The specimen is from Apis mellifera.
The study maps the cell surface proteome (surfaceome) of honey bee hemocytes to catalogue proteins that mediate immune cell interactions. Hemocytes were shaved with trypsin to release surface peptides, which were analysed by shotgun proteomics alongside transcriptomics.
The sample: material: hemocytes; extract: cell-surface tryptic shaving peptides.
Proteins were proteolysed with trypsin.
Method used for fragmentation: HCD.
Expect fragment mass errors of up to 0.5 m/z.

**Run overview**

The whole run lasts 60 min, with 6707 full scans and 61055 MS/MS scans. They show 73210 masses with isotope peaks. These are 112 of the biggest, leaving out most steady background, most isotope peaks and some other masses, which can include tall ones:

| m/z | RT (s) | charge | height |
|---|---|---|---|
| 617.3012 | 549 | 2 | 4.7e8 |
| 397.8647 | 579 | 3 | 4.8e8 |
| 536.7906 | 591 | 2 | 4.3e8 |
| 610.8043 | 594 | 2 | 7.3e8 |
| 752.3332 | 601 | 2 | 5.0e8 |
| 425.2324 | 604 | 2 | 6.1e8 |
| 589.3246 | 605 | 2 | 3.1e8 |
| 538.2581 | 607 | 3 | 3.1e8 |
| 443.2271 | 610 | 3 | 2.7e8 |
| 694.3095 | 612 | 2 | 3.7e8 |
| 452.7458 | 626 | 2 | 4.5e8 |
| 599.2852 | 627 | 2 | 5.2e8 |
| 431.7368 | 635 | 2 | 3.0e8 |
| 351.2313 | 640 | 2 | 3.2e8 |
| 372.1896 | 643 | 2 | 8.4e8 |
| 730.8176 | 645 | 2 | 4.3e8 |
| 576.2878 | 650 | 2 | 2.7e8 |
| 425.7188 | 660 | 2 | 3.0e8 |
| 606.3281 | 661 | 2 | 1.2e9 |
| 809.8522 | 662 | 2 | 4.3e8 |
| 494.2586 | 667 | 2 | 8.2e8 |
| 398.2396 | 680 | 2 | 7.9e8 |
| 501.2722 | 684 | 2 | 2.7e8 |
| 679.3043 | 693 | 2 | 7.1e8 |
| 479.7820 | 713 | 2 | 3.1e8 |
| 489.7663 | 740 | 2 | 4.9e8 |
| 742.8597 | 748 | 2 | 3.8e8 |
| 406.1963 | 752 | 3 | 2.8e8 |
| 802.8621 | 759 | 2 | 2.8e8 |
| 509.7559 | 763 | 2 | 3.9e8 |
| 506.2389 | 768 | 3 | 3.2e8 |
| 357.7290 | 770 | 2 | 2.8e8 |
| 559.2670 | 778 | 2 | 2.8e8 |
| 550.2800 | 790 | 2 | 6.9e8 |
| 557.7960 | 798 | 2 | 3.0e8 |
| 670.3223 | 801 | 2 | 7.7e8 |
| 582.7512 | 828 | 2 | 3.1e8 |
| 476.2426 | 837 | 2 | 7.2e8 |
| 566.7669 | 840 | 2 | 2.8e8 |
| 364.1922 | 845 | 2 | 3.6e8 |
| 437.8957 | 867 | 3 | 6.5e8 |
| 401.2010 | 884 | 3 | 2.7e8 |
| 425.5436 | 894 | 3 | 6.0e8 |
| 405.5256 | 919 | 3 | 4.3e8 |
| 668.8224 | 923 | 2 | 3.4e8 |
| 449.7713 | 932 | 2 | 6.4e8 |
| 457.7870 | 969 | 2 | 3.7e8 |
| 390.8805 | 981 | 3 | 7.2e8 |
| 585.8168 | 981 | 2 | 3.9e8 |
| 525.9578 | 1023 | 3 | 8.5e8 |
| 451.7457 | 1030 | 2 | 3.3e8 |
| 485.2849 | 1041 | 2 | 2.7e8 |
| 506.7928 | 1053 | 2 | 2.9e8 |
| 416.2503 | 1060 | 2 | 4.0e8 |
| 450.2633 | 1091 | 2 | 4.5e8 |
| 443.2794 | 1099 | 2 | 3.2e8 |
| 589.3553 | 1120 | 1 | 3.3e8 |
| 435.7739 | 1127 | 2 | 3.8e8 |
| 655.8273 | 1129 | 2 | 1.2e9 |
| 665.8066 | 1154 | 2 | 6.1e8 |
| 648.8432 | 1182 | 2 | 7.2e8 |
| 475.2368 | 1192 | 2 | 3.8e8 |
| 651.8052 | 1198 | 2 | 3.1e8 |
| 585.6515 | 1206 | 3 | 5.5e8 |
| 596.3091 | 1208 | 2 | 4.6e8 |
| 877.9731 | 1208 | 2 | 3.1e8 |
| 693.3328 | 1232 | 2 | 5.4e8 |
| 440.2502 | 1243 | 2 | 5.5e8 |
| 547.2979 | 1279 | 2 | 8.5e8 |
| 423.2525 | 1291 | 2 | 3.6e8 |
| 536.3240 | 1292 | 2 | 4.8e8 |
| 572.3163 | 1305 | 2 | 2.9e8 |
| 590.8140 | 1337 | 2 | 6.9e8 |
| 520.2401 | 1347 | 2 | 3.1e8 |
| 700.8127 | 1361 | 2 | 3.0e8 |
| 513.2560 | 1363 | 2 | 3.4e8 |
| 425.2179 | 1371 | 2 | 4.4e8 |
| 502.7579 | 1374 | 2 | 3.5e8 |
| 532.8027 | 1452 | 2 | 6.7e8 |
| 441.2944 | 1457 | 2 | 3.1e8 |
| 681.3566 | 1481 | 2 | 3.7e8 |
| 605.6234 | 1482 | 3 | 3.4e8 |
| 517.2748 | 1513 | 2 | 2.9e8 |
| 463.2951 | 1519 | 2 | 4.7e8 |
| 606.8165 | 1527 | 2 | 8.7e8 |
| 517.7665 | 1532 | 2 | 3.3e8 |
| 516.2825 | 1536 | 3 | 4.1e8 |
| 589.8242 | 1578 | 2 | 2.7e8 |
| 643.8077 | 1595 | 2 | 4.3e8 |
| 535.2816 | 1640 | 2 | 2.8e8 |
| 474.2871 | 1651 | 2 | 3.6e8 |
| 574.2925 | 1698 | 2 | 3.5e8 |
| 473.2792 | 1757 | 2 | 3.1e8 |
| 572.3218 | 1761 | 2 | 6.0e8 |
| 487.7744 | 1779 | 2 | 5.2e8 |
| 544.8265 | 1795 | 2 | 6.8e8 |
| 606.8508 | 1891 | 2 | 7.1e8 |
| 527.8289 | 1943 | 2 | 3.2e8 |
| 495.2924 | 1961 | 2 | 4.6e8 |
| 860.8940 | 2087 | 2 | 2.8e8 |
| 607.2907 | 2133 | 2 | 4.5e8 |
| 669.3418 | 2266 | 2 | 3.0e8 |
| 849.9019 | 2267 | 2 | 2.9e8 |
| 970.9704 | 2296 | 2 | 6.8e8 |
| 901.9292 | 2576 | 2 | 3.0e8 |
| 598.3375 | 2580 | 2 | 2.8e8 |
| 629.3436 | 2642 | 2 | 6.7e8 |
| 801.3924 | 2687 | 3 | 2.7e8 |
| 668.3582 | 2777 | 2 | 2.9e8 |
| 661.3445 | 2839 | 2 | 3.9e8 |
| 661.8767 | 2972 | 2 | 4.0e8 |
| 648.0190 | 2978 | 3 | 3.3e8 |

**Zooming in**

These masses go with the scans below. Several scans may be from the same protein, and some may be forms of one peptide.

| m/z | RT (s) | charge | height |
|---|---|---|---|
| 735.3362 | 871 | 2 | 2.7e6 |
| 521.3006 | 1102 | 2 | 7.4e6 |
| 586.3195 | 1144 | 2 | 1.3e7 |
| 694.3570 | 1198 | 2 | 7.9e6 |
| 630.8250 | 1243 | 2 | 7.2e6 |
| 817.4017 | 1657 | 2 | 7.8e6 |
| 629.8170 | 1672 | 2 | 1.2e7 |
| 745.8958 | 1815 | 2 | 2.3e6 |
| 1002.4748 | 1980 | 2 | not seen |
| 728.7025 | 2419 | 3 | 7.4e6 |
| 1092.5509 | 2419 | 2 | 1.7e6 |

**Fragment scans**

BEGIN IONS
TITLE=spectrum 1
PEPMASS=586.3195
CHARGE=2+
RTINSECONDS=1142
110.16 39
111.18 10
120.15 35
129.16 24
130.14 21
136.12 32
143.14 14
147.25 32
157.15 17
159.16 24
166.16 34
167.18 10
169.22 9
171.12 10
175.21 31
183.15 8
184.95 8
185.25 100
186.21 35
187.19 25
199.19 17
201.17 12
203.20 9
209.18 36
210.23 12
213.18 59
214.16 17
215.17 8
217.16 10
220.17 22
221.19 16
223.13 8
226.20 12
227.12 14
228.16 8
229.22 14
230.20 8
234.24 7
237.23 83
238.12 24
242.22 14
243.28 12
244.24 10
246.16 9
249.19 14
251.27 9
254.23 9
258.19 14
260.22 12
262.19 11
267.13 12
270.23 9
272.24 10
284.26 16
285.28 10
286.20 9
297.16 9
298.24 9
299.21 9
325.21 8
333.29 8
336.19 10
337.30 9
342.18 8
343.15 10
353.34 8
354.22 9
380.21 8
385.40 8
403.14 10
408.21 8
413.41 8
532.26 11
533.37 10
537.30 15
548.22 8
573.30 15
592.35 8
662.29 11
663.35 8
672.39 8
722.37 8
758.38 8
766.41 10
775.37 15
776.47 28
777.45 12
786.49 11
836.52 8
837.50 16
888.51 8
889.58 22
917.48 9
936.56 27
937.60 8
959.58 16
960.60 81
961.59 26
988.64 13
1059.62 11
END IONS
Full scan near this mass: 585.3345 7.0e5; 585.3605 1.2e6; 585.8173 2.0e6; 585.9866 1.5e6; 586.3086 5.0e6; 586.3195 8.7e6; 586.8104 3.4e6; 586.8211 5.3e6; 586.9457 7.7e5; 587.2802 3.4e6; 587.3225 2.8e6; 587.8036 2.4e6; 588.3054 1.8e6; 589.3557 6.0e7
Peptide matches:
#1 IVALNEEVER (fairly high, 90%)
From: Nuclear pore glycoprotein p62 isoform X1 (LOC409734, A0A7M7H2J8)
What each peak is: {"175.21": "y1", "403.14": "y3", "532.26": "y4", "775.37": "y6", "888.51": "y7", "959.58": "y8", "213.18": "b2", "284.26": "b3", "157.15": "y1-H2O", "758.38": "y6-NH3", "185.25": "a2"}

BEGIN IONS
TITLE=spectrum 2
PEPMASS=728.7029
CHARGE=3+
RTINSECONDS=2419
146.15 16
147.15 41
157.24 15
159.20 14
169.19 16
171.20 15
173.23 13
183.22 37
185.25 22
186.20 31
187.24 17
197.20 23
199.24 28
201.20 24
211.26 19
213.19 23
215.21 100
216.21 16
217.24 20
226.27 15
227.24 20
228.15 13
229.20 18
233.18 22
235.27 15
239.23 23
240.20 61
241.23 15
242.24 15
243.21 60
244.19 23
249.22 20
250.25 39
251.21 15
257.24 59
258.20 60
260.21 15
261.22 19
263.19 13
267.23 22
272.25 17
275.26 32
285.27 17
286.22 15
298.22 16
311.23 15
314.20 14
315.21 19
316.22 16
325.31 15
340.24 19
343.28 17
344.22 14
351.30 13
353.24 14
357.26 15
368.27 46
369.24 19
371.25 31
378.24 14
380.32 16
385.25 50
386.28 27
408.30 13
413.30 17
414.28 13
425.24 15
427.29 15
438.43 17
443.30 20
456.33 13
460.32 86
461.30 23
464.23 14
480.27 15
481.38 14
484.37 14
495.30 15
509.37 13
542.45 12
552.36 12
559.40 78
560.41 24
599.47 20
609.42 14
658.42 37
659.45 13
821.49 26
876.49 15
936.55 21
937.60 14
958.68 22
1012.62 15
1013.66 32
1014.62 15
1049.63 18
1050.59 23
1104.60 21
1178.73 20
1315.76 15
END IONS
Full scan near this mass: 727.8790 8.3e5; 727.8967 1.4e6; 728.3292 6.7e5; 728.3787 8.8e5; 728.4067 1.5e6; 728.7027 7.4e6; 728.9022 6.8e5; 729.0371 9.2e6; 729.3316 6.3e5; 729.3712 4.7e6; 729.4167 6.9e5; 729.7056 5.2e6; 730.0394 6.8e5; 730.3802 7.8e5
Peptide matches:
#1 IEQQQLEHELDYVVGQQK (high, 99%)
From: Nuclear pore glycoprotein p62 isoform X1 (LOC409734, A0A7M7H2J8)
What each peak is: {"147.15": "y1", "275.26": "y2", "460.32": "y4", "559.40": "y5", "658.42": "y6", "821.49": "y7", "936.55": "y8", "1049.63": "y9", "1178.73": "y10", "1315.76": "y11", "243.21": "b2", "371.25": "b3", "186.20": "b3(2+)", "250.25": "b4(2+)", "257.24": "y2-H2O", "258.20": "y2-NH3", "385.25": "y3-H2O", "443.30": "y4-NH3", "353.24": "b3-H2O", "215.21": "a2", "343.28": "a3", "461.30": "y4 13C", "560.41": "y5 13C", "659.45": "y6 13C", "937.60": "y8 13C"}

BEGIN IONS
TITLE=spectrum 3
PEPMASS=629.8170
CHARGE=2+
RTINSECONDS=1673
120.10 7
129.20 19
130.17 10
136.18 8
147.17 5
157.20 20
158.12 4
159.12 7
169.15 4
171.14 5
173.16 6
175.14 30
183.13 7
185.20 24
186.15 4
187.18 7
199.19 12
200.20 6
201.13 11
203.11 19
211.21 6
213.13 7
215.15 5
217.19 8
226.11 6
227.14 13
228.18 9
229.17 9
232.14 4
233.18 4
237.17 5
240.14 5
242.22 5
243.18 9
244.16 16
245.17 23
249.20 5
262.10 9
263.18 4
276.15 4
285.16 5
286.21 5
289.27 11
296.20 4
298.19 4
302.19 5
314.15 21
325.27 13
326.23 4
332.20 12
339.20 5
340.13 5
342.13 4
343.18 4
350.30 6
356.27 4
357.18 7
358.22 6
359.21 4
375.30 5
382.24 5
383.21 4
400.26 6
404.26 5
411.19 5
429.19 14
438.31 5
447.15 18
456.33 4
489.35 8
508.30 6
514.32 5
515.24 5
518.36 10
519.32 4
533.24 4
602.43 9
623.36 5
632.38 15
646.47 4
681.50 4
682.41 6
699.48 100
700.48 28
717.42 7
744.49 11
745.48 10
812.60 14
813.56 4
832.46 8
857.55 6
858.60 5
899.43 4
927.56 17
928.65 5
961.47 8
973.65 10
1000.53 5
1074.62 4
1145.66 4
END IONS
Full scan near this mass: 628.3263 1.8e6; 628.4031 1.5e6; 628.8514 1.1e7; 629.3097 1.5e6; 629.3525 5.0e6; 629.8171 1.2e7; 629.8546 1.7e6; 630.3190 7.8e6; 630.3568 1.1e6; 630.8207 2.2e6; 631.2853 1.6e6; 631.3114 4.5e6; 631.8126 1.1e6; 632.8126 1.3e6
Peptide matches:
#1 IALEDALEDNR (high, 99%)
From: Geminin isoform X1 (410093, A0A7M7GNR7)
What each peak is: {"175.14": "y1", "289.27": "y2", "404.26": "y3", "533.24": "y4", "646.47": "y5", "717.42": "y6", "832.46": "y7", "961.47": "y8", "1074.62": "y9", "1145.66": "y10", "185.20": "b2", "298.19": "b3", "699.48": "y6-H2O", "157.20": "a2 or y1-H2O", "700.48": "y6-H2O 13C"}

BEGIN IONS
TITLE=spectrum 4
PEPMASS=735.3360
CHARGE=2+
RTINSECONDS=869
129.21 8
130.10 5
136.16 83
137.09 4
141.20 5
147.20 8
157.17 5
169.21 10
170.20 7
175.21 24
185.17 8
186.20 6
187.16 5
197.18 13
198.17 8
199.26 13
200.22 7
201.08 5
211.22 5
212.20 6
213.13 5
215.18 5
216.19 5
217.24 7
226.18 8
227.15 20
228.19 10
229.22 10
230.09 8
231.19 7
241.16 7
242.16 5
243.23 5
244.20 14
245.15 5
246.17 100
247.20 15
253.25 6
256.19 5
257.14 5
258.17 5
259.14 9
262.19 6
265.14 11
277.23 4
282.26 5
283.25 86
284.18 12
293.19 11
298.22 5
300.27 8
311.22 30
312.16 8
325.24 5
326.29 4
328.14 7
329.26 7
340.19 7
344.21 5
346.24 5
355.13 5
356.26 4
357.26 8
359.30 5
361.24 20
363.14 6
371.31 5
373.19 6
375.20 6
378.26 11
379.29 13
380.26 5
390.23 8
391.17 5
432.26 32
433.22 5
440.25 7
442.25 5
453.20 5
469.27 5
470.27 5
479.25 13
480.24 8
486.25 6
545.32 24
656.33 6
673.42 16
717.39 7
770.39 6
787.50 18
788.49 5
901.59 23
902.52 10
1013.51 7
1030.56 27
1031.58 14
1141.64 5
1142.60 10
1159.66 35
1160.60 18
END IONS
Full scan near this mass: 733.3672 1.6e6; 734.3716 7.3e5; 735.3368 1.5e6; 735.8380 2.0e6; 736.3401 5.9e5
Peptide matches:
#1 FYEENNQIADAR (high, 99%)
From: Pre-mRNA-splicing factor SYF1 (412159, A0A7M7GLF7)
What each peak is: {"175.21": "y1", "246.17": "y2", "361.24": "y3", "432.26": "y4", "545.32": "y5", "673.42": "y6", "787.50": "y7", "901.59": "y8", "1030.56": "y9", "1159.66": "y10", "311.22": "b2", "440.25": "b3", "157.17": "y1-H2O", "344.21": "y3-NH3", "1013.51": "y9-NH3", "1141.64": "y10-H2O", "1142.60": "y10-NH3", "293.19": "b2-H2O", "283.25": "a2", "136.16": "imm Y", "433.22": "y4 13C", "788.49": "y7 13C", "902.52": "y8 13C", "1031.58": "y9 13C", "1160.60": "y10 13C"}

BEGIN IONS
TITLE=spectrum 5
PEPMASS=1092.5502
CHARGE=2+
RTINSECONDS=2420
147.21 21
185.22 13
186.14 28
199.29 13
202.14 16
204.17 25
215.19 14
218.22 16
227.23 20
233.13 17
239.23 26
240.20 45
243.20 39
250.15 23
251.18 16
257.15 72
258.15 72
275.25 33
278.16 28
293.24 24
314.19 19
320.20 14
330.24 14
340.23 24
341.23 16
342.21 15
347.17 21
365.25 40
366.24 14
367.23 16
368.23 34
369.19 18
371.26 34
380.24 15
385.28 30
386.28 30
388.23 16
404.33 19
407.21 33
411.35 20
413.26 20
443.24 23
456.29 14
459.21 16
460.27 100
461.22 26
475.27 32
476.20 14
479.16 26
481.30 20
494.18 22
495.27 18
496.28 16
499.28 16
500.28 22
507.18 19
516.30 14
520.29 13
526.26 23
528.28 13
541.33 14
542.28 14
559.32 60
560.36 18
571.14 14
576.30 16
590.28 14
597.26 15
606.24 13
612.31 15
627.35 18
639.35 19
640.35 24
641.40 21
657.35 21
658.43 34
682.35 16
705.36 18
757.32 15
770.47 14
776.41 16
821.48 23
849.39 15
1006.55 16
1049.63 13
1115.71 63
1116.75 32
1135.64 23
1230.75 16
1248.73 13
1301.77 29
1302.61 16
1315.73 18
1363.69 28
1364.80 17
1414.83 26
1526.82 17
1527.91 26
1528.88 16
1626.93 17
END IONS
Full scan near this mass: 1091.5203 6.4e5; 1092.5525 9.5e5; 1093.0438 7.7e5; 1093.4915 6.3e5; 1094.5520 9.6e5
The same neutral mass as scan 2, in a different charge state and at about the same time. The peaks in common include that scan's y1, y2, y4, y5, y6, y7, y9 and y11.
Peptide matches:
#1 IEQQQLEHELDYVVGQQK (high, 99%)
From: Nuclear pore glycoprotein p62 isoform X1 (LOC409734, A0A7M7H2J8)
What each peak is: {"147.21": "y1", "275.25": "y2", "460.27": "y4", "559.32": "y5", "658.43": "y6", "821.48": "y7", "1049.63": "y9", "1315.73": "y11", "243.20": "b2", "371.26": "b3", "499.28": "b4", "627.35": "b5", "1006.55": "b8", "1135.64": "b9", "1248.73": "b10", "1363.69": "b11", "1526.82": "b12", "257.15": "y2-H2O", "385.28": "y3-H2O", "443.24": "y4-NH3", "541.33": "y5-H2O", "640.35": "y6-H2O", "481.30": "b4-H2O", "215.19": "a2", "461.22": "y4 13C", "560.36": "y5 13C", "1364.80": "b11 13C"}

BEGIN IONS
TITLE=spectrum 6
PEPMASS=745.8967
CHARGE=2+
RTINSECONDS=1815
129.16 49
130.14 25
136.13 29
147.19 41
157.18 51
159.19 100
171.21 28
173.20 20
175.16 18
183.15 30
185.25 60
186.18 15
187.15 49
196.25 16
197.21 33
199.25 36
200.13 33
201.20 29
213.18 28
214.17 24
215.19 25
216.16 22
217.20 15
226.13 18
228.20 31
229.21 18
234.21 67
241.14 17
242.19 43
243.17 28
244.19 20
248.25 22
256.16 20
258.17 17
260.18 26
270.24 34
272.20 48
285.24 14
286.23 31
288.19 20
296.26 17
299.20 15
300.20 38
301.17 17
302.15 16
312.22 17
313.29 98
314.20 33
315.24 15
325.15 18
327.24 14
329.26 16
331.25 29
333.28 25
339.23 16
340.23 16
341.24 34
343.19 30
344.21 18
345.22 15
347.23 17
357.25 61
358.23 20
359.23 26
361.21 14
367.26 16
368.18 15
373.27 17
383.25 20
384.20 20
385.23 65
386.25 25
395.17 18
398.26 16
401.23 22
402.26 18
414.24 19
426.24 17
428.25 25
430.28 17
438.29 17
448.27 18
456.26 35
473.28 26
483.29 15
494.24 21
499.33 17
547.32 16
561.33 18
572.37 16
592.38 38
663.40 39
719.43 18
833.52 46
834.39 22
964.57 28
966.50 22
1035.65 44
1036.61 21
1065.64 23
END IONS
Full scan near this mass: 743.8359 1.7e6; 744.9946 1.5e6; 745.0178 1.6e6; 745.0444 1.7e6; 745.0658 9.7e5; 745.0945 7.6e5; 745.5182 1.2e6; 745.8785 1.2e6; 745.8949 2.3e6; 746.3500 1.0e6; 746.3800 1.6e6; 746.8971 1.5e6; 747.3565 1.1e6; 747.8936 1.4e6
Peptide matches:
#1 LAQIVNQDDFISK (high, 99%)
From: Pre-mRNA-splicing factor SYF1 (412159, A0A7M7GLF7)
What each peak is: {"147.19": "y1", "234.21": "y2", "347.23": "y3", "494.24": "y4", "966.50": "y8", "1065.64": "y9", "185.25": "b2", "313.29": "b3", "426.24": "b4", "129.16": "y1-H2O", "329.26": "y3-H2O", "296.26": "b3-NH3", "157.18": "a2", "285.24": "a3", "398.26": "a4"}

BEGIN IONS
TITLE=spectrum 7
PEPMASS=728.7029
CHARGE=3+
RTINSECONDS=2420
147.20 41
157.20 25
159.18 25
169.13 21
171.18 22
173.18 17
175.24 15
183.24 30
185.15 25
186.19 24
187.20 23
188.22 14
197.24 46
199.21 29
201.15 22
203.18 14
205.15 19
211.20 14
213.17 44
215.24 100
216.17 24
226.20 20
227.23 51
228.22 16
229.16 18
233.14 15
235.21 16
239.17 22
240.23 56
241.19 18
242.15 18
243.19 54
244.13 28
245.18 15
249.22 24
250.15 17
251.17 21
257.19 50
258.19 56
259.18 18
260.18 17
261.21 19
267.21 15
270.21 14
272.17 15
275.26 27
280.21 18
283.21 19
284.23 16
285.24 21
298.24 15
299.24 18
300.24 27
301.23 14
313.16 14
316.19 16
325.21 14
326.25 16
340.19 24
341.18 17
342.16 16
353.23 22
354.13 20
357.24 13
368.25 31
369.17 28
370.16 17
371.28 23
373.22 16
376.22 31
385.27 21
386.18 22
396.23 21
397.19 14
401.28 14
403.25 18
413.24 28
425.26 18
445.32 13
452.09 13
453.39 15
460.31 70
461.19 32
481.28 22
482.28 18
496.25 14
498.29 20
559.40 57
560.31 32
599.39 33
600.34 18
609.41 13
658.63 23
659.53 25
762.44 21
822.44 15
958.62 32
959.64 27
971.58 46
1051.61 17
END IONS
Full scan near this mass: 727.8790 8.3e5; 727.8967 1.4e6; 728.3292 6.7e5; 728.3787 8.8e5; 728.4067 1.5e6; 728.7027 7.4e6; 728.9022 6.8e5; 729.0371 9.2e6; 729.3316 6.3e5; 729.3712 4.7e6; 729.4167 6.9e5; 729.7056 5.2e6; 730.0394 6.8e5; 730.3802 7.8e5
The same precursor as scan 2 and at about the same time. The peaks in common include that scan's b2, b3, y1, y2, y4 and y5.
Peptide matches:
#1 IEQQQLEHELDYVVGQQK (fairly high, 90%)
From: Nuclear pore glycoprotein p62 isoform X1 (LOC409734, A0A7M7H2J8)
What each peak is: {"147.20": "y1", "275.26": "y2", "403.25": "y3", "460.31": "y4", "559.40": "y5", "971.58": "y16(2+)", "243.19": "b2", "371.28": "b3", "257.19": "y2-H2O", "258.19": "y2-NH3", "385.27": "y3-H2O", "353.23": "b3-H2O", "481.28": "b4-H2O", "609.41": "b5-H2O", "215.24": "a2"}

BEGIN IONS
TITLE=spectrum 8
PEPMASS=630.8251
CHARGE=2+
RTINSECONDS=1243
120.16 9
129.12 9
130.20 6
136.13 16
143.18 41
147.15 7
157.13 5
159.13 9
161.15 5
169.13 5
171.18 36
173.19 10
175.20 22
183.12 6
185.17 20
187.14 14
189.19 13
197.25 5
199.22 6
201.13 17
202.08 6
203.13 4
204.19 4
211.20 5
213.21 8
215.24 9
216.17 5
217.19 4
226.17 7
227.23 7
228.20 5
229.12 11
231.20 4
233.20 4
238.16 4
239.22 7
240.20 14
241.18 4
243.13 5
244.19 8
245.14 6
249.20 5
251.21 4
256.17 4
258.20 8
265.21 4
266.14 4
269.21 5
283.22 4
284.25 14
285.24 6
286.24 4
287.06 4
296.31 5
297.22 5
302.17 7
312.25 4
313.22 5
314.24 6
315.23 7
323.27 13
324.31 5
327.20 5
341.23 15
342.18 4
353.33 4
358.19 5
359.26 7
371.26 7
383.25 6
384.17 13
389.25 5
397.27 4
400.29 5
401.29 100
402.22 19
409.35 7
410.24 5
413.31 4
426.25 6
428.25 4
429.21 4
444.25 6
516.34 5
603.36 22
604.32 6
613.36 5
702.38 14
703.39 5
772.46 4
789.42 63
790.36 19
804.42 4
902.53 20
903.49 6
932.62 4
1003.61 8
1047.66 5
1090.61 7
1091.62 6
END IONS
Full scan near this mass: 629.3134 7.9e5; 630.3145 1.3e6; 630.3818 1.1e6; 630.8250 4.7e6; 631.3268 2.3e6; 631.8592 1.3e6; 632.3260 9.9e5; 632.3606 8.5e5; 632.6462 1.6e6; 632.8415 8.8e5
Peptide matches:
#1 GLSTLSVSDPER (high, 99%)
From: Nuclear pore glycoprotein p62 isoform X1 (LOC409734, A0A7M7H2J8)
What each peak is: {"175.20": "y1", "401.29": "y3", "516.34": "y4", "603.36": "y5", "702.38": "y6", "789.42": "y7", "902.53": "y8", "1003.61": "y9", "1090.61": "y10", "171.18": "b2", "258.20": "b3", "359.26": "b4", "157.13": "y1-H2O", "383.25": "y3-H2O", "384.17": "y3-NH3", "772.46": "y7-NH3", "240.20": "b3-H2O", "341.23": "b4-H2O", "143.18": "a2", "444.25": "a5", "402.22": "y3 13C", "604.32": "y5 13C", "703.39": "y6 13C", "790.36": "y7 13C", "903.49": "y8 13C", "1091.62": "y10 13C"}

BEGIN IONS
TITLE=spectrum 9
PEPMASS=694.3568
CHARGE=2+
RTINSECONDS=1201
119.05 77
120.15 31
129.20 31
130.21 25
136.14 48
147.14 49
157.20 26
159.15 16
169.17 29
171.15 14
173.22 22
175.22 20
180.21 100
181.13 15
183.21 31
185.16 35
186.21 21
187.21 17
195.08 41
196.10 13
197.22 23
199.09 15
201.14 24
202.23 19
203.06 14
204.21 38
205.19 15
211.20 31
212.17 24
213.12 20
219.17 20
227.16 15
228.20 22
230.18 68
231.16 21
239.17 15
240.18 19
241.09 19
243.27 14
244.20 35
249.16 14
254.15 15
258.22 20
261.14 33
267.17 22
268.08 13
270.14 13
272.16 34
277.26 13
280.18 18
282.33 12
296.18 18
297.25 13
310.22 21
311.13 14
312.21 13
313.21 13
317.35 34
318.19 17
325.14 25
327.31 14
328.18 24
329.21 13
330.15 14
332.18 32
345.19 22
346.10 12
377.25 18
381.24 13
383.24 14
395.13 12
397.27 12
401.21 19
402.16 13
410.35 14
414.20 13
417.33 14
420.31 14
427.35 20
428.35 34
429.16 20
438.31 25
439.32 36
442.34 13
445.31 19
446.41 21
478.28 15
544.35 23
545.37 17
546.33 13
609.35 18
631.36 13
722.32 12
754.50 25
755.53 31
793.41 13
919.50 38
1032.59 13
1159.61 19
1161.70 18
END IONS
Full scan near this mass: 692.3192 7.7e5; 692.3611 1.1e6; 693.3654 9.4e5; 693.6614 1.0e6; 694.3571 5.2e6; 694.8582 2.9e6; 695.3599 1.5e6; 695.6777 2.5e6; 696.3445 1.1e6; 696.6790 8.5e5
Peptide matches:
#1 TQDSSDPIVQIGK (high, 99%)
From: Nuclear pore glycoprotein p62 isoform X1 (LOC409734, A0A7M7H2J8)
What each peak is: {"147.14": "y1", "204.21": "y2", "317.35": "y3", "445.31": "y4", "544.35": "y5", "754.50": "y7", "230.18": "b2", "345.19": "b3", "129.20": "y1-H2O", "427.35": "y4-H2O", "327.31": "b3-H2O", "328.18": "b3-NH3", "414.20": "b4-H2O"}

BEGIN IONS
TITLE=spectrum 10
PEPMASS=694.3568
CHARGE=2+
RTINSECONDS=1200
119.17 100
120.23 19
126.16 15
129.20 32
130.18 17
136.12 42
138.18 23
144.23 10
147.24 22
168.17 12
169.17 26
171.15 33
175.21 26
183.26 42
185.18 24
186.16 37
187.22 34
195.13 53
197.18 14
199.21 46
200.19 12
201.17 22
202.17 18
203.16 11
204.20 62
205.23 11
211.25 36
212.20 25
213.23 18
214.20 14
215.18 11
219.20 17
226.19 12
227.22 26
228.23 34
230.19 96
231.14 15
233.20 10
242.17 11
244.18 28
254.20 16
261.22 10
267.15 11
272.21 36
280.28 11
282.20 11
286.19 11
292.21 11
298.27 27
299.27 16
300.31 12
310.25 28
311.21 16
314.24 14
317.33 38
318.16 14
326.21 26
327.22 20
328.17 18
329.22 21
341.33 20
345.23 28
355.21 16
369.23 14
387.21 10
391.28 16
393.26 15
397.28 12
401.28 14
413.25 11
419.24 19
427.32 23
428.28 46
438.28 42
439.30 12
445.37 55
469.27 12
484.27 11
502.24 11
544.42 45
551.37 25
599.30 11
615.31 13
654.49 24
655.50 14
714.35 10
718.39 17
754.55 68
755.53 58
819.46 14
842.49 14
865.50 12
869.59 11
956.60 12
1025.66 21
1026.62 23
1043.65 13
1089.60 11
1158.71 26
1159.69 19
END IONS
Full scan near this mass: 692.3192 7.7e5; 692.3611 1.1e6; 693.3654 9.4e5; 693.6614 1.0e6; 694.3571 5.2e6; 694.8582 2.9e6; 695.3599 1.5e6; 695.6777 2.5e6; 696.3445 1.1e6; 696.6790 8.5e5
The same precursor as scan 9 and at about the same time. Recurring here: scan 9's b2, b3, y1, y2, y3, y4, y5 and y7.
Peptide matches:
#1 TQDSSDPIVQIGK (high, 99%)
From: Nuclear pore glycoprotein p62 isoform X1 (LOC409734, A0A7M7H2J8)
What each peak is: {"147.24": "y1", "204.20": "y2", "317.33": "y3", "445.37": "y4", "544.42": "y5", "754.55": "y7", "869.59": "y8", "956.60": "y9", "1043.65": "y10", "1158.71": "y11", "230.19": "b2", "345.23": "b3", "129.20": "y1-H2O", "186.16": "y2-H2O", "427.32": "y4-H2O", "428.28": "y4-NH3", "1025.66": "y10-H2O", "1026.62": "y10-NH3", "502.24": "b5-NH3", "714.35": "b7-NH3", "1159.69": "y11 13C"}

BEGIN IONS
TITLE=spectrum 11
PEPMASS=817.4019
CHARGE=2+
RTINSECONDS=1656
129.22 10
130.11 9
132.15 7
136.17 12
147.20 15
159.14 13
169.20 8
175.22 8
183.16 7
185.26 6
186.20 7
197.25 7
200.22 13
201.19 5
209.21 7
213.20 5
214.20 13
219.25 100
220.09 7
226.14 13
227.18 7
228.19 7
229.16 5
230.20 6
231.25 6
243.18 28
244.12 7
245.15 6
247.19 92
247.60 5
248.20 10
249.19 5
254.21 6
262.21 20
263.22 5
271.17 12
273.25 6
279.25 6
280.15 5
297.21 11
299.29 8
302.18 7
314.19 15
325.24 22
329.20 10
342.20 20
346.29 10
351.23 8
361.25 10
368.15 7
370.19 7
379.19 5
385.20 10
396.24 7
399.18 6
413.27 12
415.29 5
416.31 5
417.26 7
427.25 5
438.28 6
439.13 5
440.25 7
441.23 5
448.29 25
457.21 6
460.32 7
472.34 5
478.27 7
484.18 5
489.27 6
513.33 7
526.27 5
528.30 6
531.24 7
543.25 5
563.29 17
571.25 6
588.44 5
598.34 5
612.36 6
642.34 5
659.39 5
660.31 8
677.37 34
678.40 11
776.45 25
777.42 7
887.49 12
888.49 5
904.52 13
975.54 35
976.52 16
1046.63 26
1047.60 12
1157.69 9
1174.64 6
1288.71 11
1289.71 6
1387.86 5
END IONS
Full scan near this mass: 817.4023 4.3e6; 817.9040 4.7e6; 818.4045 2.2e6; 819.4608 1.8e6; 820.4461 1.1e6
Peptide matches:
#1 VFVNQAAQVNDWDK (high, 99%)
From: Nuclear pore glycoprotein p62 isoform X1 (LOC409734, A0A7M7H2J8)
What each peak is: {"147.20": "y1", "262.21": "y2", "448.29": "y3", "563.29": "y4", "677.37": "y5", "776.45": "y6", "904.52": "y7", "975.54": "y8", "1046.63": "y9", "1174.64": "y10", "1288.71": "y11", "1387.86": "y12", "247.19": "b2", "346.29": "b3", "460.32": "b4", "588.44": "b5", "129.22": "y1-H2O", "660.31": "y5-NH3", "887.49": "y7-NH3", "1157.69": "y10-NH3", "642.34": "b6-NH3", "219.25": "a2", "159.14": "imm W", "678.40": "y5 13C", "777.42": "y6 13C", "888.49": "y7-NH3 13C", "976.52": "y8 13C", "1047.60": "y9 13C", "1289.71": "y11 13C"}

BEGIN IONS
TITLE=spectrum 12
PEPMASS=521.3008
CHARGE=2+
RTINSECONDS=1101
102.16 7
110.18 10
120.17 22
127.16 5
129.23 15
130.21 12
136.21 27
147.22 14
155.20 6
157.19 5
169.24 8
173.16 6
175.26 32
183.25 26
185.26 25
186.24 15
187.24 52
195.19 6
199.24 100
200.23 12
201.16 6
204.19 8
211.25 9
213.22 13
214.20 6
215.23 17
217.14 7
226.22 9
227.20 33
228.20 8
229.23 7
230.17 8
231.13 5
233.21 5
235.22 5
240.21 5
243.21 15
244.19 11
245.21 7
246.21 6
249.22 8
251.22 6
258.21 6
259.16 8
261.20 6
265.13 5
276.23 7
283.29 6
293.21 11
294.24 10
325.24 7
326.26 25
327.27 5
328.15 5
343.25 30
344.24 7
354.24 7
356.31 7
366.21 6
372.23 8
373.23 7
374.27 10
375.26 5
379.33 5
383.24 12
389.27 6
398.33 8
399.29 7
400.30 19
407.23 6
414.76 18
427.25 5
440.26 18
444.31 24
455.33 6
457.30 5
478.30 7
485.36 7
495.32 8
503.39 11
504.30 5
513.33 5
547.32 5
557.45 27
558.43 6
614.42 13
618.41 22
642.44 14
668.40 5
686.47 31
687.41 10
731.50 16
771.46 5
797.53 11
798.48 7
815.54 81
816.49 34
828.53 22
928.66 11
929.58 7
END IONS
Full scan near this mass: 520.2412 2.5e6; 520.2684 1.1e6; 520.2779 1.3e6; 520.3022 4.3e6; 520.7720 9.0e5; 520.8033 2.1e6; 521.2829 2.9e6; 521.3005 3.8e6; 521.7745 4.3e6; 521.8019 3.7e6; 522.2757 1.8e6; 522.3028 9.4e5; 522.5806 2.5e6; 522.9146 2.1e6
Peptide matches:
#1 IIEELTPAR (high, 99%)
From: Tyrosine--tRNA ligase (413909, A0A7M7MTI6)
What each peak is: {"175.26": "y1", "246.21": "y2", "343.25": "y3", "444.31": "y4", "557.45": "y5", "686.47": "y6", "815.54": "y7", "928.66": "y8", "227.20": "b2", "356.31": "b3", "485.36": "b4", "157.19": "y1-H2O", "325.24": "y3-H2O", "326.26": "y3-NH3", "668.40": "y6-H2O", "797.53": "y7-H2O", "199.24": "a2", "457.30": "a4", "558.43": "y5 13C", "687.41": "y6 13C", "816.49": "y7 13C", "929.58": "y8 13C"}

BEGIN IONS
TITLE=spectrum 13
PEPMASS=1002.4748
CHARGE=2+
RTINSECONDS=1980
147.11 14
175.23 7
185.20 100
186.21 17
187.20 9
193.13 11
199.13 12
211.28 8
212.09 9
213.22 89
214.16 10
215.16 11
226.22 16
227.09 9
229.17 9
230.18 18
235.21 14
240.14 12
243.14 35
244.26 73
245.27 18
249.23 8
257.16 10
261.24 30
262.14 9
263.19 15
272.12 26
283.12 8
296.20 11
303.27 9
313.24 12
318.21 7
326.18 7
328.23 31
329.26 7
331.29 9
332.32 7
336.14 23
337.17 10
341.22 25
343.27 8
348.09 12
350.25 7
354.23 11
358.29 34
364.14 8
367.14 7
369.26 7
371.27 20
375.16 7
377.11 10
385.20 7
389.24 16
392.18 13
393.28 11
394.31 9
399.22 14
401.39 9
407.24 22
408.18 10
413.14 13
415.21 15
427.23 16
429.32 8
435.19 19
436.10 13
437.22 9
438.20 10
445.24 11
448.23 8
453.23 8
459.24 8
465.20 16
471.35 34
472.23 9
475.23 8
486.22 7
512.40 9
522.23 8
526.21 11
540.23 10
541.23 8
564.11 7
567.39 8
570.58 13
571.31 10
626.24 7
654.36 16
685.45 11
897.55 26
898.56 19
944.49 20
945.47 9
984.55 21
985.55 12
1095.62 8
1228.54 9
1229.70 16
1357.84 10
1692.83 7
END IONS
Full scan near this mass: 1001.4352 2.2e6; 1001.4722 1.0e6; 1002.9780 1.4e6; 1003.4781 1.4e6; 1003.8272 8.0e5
Peptide matches:
#1 VIVDGYEDESPDDVLNPK (high, 99%)
From: Tyrosine--tRNA ligase (413909, A0A7M7MTI6)
What each peak is: {"147.11": "y1", "244.26": "y2", "358.29": "y3", "471.35": "y4", "685.45": "y6", "897.55": "y8", "984.55": "y9", "1228.54": "y11", "1692.83": "y15", "213.22": "b2", "427.23": "b4", "226.22": "y2-H2O", "341.22": "y3-NH3", "453.23": "y4-H2O", "1095.62": "y10-H2O", "185.20": "a2", "399.22": "a4", "472.23": "y4 13C", "898.56": "y8 13C", "985.55": "y9 13C"}

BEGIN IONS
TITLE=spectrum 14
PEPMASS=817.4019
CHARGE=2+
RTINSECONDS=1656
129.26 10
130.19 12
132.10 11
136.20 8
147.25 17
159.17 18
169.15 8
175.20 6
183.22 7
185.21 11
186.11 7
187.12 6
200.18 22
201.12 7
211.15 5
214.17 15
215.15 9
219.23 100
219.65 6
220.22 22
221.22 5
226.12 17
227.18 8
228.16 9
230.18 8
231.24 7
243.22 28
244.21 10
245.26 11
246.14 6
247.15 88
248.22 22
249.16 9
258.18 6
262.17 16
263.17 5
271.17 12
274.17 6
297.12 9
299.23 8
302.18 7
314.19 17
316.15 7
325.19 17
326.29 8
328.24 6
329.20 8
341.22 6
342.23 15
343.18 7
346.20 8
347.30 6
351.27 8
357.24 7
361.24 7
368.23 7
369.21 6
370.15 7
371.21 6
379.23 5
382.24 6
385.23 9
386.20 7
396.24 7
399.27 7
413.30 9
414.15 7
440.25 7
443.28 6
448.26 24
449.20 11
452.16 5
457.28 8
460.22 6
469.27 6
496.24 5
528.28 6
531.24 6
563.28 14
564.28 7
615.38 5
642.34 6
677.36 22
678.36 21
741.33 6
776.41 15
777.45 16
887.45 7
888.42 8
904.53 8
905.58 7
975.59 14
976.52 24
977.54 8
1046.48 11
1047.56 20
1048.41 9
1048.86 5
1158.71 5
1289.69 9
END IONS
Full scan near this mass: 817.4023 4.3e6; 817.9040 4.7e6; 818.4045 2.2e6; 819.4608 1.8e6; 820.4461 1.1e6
Same precursor as scan 11 and at about the same time. Recurring here: scan 11's y2, y3, y4, y5, y6, y7, y8 and y9.
Peptide matches:
#1 VFVNQAAQVNDWDK (high, 99%)
From: Nuclear pore glycoprotein p62 isoform X1 (LOC409734, A0A7M7H2J8)
What each peak is: {"147.25": "y1", "262.17": "y2", "448.26": "y3", "563.28": "y4", "677.36": "y5", "776.41": "y6", "904.53": "y7", "975.59": "y8", "1046.48": "y9", "247.15": "b2", "346.20": "b3", "460.22": "b4", "130.19": "y1-NH3", "887.45": "y7-NH3", "328.24": "b3-H2O", "443.28": "b4-NH3", "642.34": "b6-NH3", "219.23": "a2", "159.17": "imm W", "564.28": "y4 13C"}

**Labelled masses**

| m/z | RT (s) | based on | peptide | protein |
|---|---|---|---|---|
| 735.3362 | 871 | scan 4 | FYEENNQIADAR | Pre-mRNA-splicing factor SYF1 (A0A7M7GLF7) |
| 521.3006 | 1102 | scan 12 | IIEELTPAR | Tyrosine--tRNA ligase (A0A7M7MTI6) |
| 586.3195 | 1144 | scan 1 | IVALNEEVER | Nuclear pore glycoprotein p62 isoform X1 (A0A7M7H2J8) |
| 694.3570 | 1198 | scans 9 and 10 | TQDSSDPIVQIGK | Nuclear pore glycoprotein p62 isoform X1 (A0A7M7H2J8) |
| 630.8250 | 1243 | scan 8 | GLSTLSVSDPER | Nuclear pore glycoprotein p62 isoform X1 (A0A7M7H2J8) |
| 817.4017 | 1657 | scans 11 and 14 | VFVNQAAQVNDWDK | Nuclear pore glycoprotein p62 isoform X1 (A0A7M7H2J8) |
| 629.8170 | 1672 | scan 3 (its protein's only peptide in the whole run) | IALEDALEDNR | Geminin isoform X1 (A0A7M7GNR7) (rests on one peptide) |
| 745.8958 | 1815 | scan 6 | LAQIVNQDDFISK | Pre-mRNA-splicing factor SYF1 (A0A7M7GLF7) |
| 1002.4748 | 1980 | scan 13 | VIVDGYEDESPDDVLNPK | Tyrosine--tRNA ligase (A0A7M7MTI6) |
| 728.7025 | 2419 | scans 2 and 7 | IEQQQLEHELDYVVGQQK | Nuclear pore glycoprotein p62 isoform X1 (A0A7M7H2J8) |
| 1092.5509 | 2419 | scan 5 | IEQQQLEHELDYVVGQQK | Nuclear pore glycoprotein p62 isoform X1 (A0A7M7H2J8) |

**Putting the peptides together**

- Scans 1, 2, 5, 7, 8, 9, 10, 11 and 14: 5 peptides of Nuclear pore glycoprotein p62 isoform X1 (LOC409734, A0A7M7H2J8). These scans cover residues 285-298, 307-316, 319-336, 348-359 and 393-405 of its 451 residues.
- Scans 4 and 6: 2 peptides of Pre-mRNA-splicing factor SYF1 (412159, A0A7M7GLF7). These scans cover residues 197-209 and 400-411 of its 836 residues.
- Scans 12 and 13: 2 peptides of Tyrosine--tRNA ligase (413909, A0A7M7MTI6). These scans cover residues 864-872 and 973-990 of its 1035 residues.